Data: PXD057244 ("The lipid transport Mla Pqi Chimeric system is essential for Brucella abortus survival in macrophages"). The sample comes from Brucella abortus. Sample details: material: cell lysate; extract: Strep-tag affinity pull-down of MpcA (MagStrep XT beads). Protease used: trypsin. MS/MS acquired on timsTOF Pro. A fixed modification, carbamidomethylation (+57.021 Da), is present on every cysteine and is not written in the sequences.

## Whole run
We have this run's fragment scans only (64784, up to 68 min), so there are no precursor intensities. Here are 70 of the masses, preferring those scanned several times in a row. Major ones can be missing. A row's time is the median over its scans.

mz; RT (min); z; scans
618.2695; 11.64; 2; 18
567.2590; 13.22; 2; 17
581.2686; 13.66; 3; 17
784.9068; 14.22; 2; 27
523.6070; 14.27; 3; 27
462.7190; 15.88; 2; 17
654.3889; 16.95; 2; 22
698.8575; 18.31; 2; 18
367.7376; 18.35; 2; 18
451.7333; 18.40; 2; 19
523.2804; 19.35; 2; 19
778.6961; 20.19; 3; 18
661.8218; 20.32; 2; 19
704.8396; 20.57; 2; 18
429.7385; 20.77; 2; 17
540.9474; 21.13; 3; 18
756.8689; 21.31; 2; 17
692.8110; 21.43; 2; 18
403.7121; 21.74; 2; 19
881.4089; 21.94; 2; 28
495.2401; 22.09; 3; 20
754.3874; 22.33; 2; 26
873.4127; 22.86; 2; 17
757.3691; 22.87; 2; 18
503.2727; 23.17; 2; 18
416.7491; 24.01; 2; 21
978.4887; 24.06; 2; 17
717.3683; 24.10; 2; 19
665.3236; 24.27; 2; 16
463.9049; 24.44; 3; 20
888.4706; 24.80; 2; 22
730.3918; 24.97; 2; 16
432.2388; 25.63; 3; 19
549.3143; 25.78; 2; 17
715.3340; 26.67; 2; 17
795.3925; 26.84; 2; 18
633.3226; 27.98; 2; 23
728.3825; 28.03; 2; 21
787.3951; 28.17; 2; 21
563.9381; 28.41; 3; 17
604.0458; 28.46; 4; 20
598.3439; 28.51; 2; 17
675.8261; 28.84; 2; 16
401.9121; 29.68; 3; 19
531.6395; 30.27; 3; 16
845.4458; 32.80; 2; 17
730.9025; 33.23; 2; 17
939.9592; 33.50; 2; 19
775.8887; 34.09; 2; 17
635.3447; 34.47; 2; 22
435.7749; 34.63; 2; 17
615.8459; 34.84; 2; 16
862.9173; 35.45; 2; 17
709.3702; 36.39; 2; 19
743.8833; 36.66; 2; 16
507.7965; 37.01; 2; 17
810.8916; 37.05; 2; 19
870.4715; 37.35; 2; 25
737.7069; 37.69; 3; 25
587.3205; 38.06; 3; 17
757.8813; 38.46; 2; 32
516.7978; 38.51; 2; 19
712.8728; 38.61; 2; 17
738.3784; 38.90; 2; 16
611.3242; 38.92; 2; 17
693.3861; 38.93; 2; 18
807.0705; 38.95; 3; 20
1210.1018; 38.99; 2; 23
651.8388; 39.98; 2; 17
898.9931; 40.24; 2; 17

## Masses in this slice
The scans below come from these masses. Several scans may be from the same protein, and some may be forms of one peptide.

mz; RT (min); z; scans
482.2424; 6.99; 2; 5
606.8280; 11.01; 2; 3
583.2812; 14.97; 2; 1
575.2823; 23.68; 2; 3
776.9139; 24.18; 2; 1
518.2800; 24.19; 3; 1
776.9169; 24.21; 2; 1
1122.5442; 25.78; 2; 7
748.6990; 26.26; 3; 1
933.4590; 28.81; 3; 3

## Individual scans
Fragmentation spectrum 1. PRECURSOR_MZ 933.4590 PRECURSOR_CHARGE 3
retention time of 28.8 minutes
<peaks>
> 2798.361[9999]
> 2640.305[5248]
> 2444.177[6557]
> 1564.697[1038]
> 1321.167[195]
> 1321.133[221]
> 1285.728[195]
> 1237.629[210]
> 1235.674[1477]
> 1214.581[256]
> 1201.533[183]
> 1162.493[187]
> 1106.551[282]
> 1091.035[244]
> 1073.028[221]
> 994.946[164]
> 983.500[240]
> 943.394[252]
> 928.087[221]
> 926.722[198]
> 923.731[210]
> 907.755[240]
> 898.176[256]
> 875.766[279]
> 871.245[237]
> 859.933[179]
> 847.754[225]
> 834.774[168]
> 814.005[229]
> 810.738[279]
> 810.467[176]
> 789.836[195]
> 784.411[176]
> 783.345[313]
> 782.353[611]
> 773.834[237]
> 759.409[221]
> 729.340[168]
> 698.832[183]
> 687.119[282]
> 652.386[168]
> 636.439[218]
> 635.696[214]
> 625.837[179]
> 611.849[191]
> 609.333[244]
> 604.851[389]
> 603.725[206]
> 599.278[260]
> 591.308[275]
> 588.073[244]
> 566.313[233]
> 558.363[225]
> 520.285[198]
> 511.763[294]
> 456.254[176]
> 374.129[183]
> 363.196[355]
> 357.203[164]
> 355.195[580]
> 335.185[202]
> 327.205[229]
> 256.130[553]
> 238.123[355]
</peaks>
Proposed peptide: SAPVPTTRPQTVPNAENFGDQEVDTK
Match probability: 90%
Alternatives: n/a
Marked peaks:
- y5, 591.308
- y14^2, 782.353
- y19^2, 1073.028
- y22, 2444.177
- y24, 2640.305
- b3, 256.130
- b4, 355.195
- b12, 1235.674
- b15^2, 759.409
- y14-NH3^2, 773.834
- b3-H2O, 238.123
- b12-H2O^2, 609.333
- a4, 327.205
- parent, 2798.361

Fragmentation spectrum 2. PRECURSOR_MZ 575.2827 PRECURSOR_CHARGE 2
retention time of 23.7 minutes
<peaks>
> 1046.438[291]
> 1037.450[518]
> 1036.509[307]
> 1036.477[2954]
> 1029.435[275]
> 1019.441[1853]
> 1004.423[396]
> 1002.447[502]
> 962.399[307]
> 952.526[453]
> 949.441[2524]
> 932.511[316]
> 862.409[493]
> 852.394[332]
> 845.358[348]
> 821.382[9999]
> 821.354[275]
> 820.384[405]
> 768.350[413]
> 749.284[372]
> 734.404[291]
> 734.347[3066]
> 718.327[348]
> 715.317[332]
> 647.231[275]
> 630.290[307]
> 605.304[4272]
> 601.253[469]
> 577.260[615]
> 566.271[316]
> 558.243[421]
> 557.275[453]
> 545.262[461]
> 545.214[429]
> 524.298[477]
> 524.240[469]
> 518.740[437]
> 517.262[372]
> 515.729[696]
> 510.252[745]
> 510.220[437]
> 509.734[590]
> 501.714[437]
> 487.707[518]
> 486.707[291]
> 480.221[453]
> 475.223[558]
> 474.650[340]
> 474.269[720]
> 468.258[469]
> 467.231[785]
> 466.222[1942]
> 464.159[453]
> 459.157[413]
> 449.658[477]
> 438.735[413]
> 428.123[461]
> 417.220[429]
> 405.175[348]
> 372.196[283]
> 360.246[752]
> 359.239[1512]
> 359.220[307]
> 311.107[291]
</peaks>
Proposed peptide: LSQSEMDALR
Match probability: 99%
Alternatives: n/a
Marked peaks:
- y3, 359.239
- y4, 474.269
- y5, 605.304
- y6, 734.347
- y7, 821.382
- y8, 949.441
- y8^2, 475.223
- y9, 1036.477
- y9^2, 518.740
- b5, 545.262
- y8-H2O^2, 466.222
- y9-NH3, 1019.441
- y9-H2O^2, 509.734
- y9-NH3^2, 510.220
- a5, 517.262
- parent-H2O^2, 566.271

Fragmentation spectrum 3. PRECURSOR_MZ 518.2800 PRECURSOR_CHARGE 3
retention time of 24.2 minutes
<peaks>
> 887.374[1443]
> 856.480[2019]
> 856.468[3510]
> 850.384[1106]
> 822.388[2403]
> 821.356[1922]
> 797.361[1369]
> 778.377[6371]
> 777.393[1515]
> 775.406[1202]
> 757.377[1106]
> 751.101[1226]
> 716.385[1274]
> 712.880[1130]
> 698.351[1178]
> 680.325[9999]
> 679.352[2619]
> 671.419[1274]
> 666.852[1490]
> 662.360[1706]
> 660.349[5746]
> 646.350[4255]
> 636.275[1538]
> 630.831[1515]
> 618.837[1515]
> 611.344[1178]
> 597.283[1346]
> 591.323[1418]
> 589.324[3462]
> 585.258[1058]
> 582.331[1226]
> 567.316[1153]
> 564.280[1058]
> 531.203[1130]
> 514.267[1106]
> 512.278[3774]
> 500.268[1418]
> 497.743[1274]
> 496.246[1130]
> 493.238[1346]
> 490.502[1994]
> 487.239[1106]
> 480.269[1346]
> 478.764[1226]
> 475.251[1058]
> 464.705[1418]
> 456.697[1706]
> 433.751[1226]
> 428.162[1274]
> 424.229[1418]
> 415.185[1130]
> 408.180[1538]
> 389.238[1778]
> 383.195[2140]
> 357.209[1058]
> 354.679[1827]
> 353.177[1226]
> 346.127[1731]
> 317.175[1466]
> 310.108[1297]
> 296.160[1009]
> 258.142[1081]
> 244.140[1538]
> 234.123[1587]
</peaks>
Proposed peptide: QEVKPDPVAEAIEK
Match probability: 90%
Alternatives: n/a
Marked peaks:
- y3, 389.238
- y5, 589.324
- y6, 660.349
- y8, 856.480
- y13^2, 712.880
- b5, 582.331
- y2-H2O, 258.142
- b6-H2O, 679.352
- b6-NH3, 680.325
- b7-NH3, 777.393
- b12-NH3^2, 630.831
- parent-H2O^3, 512.278
- int(DPVA), 383.195

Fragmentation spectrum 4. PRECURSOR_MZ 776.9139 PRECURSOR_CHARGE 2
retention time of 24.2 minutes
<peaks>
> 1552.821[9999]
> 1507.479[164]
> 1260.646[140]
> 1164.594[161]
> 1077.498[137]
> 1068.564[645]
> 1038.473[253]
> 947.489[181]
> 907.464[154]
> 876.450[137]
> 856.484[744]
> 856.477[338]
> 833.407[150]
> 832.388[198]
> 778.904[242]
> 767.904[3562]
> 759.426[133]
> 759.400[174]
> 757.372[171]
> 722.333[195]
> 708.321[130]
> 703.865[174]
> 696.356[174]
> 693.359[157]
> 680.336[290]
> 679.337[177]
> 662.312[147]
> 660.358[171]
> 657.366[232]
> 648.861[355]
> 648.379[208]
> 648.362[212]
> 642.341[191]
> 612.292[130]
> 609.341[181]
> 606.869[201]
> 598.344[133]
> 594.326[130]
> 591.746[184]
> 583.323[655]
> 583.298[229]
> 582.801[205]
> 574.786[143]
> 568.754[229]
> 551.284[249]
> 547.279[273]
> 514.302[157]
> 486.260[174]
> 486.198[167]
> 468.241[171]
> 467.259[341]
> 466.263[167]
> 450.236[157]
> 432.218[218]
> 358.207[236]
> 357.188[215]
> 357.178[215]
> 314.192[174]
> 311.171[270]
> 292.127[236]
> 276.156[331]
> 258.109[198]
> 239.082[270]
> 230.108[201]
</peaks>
Proposed peptide: QEVKPDPVAEAIEK
Match probability: 99%
Alternatives: n/a
Marked peaks:
- y2, 276.156
- y6, 660.358
- y7, 759.426
- y8, 856.477
- y9^2, 486.260
- y10, 1068.564
- y12^2, 648.362
- b2, 258.109
- b3, 357.178
- b10^2, 547.279
- b11, 1164.594
- b11^2, 582.801
- b13^2, 703.865
- y6-H2O, 642.341
- b4-H2O, 467.259
- b4-NH3, 468.241
- b6-H2O, 679.337
- b8-NH3, 876.450
- b9-NH3, 947.489
- b12-NH3, 1260.646
- parent-H2O^2, 767.904
- parent, 1552.821
- b11^2 M+1, 583.298

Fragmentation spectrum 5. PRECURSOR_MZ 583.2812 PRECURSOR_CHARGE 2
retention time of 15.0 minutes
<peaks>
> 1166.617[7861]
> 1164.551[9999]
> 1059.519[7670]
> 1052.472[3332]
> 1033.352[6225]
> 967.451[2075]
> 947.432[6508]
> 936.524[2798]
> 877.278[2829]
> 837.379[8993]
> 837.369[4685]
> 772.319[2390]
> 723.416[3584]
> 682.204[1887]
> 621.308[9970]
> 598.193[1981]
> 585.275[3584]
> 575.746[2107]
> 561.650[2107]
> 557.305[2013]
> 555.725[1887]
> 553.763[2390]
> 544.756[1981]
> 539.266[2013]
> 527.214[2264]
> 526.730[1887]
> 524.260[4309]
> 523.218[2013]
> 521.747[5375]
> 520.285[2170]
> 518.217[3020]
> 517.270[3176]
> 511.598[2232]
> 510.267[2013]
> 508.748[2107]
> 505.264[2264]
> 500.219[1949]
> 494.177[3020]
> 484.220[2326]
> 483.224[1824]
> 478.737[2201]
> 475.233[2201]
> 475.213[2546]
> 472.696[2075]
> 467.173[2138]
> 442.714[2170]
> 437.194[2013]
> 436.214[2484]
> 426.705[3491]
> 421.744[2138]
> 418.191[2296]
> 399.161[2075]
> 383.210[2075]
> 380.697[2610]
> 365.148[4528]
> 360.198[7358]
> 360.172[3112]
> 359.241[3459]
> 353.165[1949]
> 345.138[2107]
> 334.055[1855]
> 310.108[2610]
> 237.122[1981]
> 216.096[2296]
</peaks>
Against scan 2, this peptide measures about 16.00 Da heavier. Shared peaks include scan 2's y3. Moved by the same mass, divided by the ion's charge: that scan's y5 to 621.308, y7 to 837.379, y8^2 to 483.224, y9 to 1052.472.
Proposed peptide: LSQSEM[Oxidation]DALR
Match probability: 99%
Alternatives: n/a
Marked peaks:
- y3, 359.241
- y5, 621.308
- y7, 837.379
- y8^2, 483.224
- y9, 1052.472
- y5-CH4SO, 557.305
- y8-H2O, 947.432

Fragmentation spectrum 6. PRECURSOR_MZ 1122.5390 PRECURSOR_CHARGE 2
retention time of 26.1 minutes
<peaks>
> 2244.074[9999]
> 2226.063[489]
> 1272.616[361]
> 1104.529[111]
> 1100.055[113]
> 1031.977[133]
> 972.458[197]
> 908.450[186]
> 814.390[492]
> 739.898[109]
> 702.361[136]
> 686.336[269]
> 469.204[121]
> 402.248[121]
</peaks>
Proposed peptide: LAEDGSIQGTPEVTSGGGADGVAR
Match probability: 90%
Alternatives: n/a
Marked peaks:
- y4, 402.248
- y8, 702.361
- y14, 1272.616
- y20^2, 908.450
- b7, 686.336
- b8, 814.390
- b10, 972.458
- parent, 2244.074

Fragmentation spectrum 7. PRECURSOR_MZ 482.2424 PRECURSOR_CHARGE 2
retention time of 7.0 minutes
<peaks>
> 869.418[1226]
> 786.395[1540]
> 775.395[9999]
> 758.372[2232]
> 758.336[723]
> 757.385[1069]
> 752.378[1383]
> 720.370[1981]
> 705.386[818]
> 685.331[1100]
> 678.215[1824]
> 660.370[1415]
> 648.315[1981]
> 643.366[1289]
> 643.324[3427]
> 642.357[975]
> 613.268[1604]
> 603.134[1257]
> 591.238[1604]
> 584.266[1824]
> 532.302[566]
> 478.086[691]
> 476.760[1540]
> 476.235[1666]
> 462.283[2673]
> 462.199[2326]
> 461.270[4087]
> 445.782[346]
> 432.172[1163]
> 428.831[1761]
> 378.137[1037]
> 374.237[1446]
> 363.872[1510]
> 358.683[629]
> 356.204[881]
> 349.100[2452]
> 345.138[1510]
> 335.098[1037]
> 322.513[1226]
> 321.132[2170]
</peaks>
Proposed peptide: STDQASLGGK
Match probability: 99%
Alternatives: n/a
Marked peaks:
- y4, 374.237
- y5, 461.270
- y6, 532.302
- y7, 660.370
- y8, 775.395
- b4, 432.172
- y7-H2O, 642.357
- y8-H2O, 757.385
- y8-NH3, 758.372
- int(TDQ), 345.138

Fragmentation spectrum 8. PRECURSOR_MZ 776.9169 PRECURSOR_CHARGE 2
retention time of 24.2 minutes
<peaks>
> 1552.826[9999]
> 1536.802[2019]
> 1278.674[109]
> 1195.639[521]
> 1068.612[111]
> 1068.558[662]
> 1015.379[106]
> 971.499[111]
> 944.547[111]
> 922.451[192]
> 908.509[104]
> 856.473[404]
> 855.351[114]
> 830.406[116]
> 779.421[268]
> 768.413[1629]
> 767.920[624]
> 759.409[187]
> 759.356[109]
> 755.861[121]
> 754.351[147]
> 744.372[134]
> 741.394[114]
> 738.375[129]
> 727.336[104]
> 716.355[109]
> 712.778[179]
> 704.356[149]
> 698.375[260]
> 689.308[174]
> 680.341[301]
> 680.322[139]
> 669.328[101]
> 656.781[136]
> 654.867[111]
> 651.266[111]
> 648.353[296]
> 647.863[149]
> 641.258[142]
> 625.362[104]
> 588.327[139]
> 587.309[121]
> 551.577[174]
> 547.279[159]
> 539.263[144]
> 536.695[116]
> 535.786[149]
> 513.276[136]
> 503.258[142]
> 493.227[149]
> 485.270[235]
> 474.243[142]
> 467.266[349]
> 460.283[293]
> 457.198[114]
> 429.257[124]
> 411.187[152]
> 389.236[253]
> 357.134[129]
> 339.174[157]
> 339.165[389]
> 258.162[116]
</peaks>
Same precursor as scan 4 and at about the same time. Recurring here: that scan's b10^2, y8, y10 and y12^2.
Proposed peptide: QEVKPDPVAEAIEK
Match probability: 90%
Alternatives: n/a
Marked peaks:
- y3, 389.236
- y4, 460.283
- y8, 856.473
- y9, 971.499
- y10, 1068.558
- y12^2, 648.353
- b4, 485.270
- b10^2, 547.279
- y12-NH3, 1278.674
- b3-H2O, 339.165
- b4-H2O, 467.266
- b6-NH3, 680.322
- b9-NH3^2, 474.243
- parent-H2O^2, 767.920
- parent-NH3^2, 768.413

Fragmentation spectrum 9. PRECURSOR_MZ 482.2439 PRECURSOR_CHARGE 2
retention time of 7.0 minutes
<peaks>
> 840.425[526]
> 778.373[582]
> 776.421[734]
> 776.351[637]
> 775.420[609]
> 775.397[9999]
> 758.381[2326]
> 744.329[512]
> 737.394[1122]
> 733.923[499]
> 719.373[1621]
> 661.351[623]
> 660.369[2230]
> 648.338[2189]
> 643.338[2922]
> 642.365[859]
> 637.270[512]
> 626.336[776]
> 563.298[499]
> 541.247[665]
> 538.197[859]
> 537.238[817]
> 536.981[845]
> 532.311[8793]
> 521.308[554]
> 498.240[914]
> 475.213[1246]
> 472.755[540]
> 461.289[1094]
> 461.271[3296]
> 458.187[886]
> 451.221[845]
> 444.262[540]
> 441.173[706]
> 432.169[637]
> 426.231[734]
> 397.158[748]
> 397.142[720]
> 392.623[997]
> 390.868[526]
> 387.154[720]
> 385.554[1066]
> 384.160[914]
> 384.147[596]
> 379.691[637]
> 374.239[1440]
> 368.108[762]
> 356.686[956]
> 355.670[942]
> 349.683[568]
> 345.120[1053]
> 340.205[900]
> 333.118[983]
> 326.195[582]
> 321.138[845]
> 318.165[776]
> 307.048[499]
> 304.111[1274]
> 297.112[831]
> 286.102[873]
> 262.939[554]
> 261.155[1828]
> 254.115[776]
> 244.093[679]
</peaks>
Same precursor as scan 7 and at about the same time. Shared peaks include that scan's b4, y4, y5, y6, y7 and y8.
Proposed peptide: STDQASLGGK
Match probability: 99%
Alternatives: n/a
Marked peaks:
- y3, 261.155
- y4, 374.239
- y5, 461.271
- y6, 532.311
- y7, 660.369
- y8, 775.397
- b3, 304.111
- b4, 432.169
- y7-H2O, 642.365
- y7-NH3, 643.338
- y8-NH3, 758.381
- y8-NH3^2, 379.691
- b3-H2O, 286.102
- int(DQ), 244.093

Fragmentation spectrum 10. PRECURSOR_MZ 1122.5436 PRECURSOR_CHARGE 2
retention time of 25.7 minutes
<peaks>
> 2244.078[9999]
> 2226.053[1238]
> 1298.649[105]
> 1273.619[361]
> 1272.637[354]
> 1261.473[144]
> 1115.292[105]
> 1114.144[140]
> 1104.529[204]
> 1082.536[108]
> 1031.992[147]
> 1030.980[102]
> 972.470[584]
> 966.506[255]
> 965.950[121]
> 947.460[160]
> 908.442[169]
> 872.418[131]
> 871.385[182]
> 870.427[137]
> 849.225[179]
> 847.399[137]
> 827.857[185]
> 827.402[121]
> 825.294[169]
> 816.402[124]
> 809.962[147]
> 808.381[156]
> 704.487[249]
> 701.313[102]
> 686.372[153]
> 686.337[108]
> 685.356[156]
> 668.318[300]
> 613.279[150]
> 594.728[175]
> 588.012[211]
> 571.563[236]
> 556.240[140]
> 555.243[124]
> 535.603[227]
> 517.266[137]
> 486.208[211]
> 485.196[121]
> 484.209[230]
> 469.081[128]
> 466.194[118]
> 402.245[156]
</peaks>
The same precursor as scan 6 and at about the same time. Shared peaks include scan 6's b7, b10, y4, y14 and y20^2.
Proposed peptide: LAEDGSIQGTPEVTSGGGADGVAR
Match probability: 90%
Alternatives: n/a
Marked peaks:
- y4, 402.245
- y5, 517.266
- y11, 947.460
- y14, 1272.637
- y20^2, 908.442
- y21^2, 965.950
- b7, 686.337
- b10, 972.470
- y18-H2O^2, 827.402
- b6-H2O, 555.243
- b7-H2O, 668.318
- parent, 2244.078

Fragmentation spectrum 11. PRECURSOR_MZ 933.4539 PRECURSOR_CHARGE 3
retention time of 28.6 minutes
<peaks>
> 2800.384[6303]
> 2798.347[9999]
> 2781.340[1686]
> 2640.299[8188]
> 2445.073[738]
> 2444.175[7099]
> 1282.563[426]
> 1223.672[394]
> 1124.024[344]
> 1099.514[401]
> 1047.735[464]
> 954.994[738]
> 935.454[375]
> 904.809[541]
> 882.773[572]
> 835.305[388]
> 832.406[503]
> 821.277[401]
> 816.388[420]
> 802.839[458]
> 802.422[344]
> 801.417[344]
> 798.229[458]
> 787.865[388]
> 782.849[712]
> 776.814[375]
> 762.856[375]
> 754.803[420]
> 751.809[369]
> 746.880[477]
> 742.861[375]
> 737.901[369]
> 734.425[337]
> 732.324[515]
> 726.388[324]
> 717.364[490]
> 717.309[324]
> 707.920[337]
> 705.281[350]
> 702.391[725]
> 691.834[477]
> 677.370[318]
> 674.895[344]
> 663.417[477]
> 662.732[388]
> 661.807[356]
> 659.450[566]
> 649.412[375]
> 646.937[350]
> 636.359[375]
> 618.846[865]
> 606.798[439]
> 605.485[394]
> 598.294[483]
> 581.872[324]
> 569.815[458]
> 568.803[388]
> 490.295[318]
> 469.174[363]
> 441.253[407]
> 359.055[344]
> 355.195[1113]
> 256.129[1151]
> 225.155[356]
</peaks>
The same precursor as scan 1 and at about the same time. The peaks in common include that scan's b3, b4, y22 and y24.
Proposed peptide: SAPVPTTRPQTVPNAENFGDQEVDTK
Match probability: 60%
Alternatives: n/a
Marked peaks:
- y22, 2444.175
- y24, 2640.299
- b3, 256.129
- b4, 355.195
- b11^2, 568.803
- y7-H2O, 816.388
- parent, 2798.347

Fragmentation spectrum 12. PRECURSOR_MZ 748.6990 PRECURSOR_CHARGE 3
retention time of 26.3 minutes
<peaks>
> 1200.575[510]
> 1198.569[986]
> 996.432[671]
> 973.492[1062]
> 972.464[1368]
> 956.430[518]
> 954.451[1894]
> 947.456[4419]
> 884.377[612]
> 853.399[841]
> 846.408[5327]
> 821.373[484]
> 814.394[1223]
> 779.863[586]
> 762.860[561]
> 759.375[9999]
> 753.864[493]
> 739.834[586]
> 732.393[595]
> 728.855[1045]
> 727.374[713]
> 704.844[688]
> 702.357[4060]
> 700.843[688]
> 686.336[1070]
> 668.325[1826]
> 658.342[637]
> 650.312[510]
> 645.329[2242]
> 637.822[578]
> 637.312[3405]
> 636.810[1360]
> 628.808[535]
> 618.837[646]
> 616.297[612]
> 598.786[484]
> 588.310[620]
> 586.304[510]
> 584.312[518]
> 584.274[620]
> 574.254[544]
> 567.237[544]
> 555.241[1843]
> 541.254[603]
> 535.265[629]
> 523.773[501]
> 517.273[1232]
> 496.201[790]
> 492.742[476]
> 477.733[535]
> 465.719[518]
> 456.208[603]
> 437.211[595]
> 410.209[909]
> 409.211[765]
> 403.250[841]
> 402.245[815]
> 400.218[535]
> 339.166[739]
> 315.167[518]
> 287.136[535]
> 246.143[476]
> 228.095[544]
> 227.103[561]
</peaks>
The same neutral mass as scan 10, at another charge. Recurring here: scan 10's b7, b10, y4, y5 and y11.
Proposed peptide: LAEDGSIQGTPEVTSGGGADGVAR
Match probability: 99%
Alternatives: n/a
Marked peaks:
- y4, 402.245
- y5, 517.273
- y6, 588.310
- y7, 645.329
- y8, 702.357
- y9, 759.375
- y10, 846.408
- y11, 947.456
- y14^2, 636.810
- b7, 686.336
- b8, 814.394
- b10, 972.464
- b12, 1198.569
- y11-NH3^2, 465.719
- b6-H2O, 555.241
- b7-H2O, 668.325
- b9-H2O, 853.399
- b10-H2O, 954.451
- a7, 658.342
- int(PE), 227.103
- int(QGT), 287.136
- int(IQGT), 400.218

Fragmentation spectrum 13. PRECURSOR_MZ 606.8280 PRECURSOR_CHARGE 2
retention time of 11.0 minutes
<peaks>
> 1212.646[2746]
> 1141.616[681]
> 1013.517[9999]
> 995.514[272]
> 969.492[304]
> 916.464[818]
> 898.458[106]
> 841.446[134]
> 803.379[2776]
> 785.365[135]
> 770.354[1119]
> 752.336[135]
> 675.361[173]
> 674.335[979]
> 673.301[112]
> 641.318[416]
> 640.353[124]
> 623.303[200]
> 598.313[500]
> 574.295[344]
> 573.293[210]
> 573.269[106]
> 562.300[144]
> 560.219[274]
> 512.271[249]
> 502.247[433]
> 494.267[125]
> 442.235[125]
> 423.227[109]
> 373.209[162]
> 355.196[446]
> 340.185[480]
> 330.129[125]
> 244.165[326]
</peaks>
Proposed peptide: AKPIETAEEPK
Match probability: 99%
Alternatives: n/a
Marked peaks:
- y2, 244.165
- y3, 373.209
- y4, 502.247
- y5, 573.293
- y6, 674.335
- y7, 803.379
- y8, 916.464
- y9, 1013.517
- y10, 1141.616
- b9, 969.492
- y3-H2O, 355.196
- y7-H2O, 785.365
- y8-H2O, 898.458
- y9-H2O, 995.514
- y10-H2O^2, 562.300
- parent-NH3^2, 598.313
- parent, 1212.646
- int(AEE), 330.129
- int(PIE), 340.185
- int(PIETA), 512.271
- int(PIETAE), 641.318

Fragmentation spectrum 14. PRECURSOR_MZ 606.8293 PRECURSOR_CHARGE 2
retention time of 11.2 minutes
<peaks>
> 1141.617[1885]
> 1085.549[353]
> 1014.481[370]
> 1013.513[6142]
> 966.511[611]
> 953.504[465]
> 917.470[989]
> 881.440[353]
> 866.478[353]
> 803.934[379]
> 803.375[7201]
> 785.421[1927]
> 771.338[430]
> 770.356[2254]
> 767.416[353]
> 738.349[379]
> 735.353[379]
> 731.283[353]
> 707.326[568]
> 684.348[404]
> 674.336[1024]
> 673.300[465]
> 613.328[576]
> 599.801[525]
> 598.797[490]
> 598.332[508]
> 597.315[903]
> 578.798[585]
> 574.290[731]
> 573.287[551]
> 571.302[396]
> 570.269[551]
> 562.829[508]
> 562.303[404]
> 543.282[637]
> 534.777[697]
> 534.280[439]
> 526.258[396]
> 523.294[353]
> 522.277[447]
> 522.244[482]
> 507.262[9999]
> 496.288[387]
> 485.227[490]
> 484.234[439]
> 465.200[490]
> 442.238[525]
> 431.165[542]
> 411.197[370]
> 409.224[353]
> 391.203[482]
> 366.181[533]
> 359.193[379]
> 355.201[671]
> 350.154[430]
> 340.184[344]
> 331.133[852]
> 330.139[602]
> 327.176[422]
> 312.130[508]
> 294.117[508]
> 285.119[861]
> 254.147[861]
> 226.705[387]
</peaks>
Same precursor as scan 13 and at about the same time. Recurring here: scan 13's y5, y6, y7, y9 and y10.
Proposed peptide: AKPIETAEEPK
Match probability: 99%
Alternatives: n/a
Marked peaks:
- y5, 573.287
- y6, 674.336
- y7, 803.375
- y9, 1013.513
- y9^2, 507.262
- y10, 1141.617
- y10^2, 571.302
- y3-H2O, 355.201
- y4-H2O, 484.234
- y4-NH3, 485.227
- y10-H2O^2, 562.303
- int(PIE), 340.184
Likely co-fragmented peptide: GANSVTAHVETK (2+), giving b4 330.139, y5 613.328, b8 738.349, y10 1085.549

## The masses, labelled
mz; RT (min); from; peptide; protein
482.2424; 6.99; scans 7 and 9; STDQASLGGK; tolA
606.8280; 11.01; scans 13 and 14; AKPIETAEEPK; tolA
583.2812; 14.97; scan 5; LSQSEM[Oxidation]DALR; tolA
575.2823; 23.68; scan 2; LSQSEMDALR; tolA
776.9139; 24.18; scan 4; QEVKPDPVAEAIEK; tolA
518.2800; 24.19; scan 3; QEVKPDPVAEAIEK; tolA
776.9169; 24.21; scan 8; QEVKPDPVAEAIEK; tolA
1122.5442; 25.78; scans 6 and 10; LAEDGSIQGTPEVTSGGGADGVAR; tolA
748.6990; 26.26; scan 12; LAEDGSIQGTPEVTSGGGADGVAR; tolA
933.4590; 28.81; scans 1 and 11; SAPVPTTRPQTVPNAENFGDQEVDTK; tolA

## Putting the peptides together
- Scans 1, 2, 3, 4, 5, 6, 7, 8, 9, 10, 12, 13 and 14: 6 peptides of TolA, tolA protein (tolA, Q57BI2). These scans cover residues 63-88, 97-107, 148-161, 241-250, 258-267 and 294-317 of its 356 residues. Scan 11 may belong here too.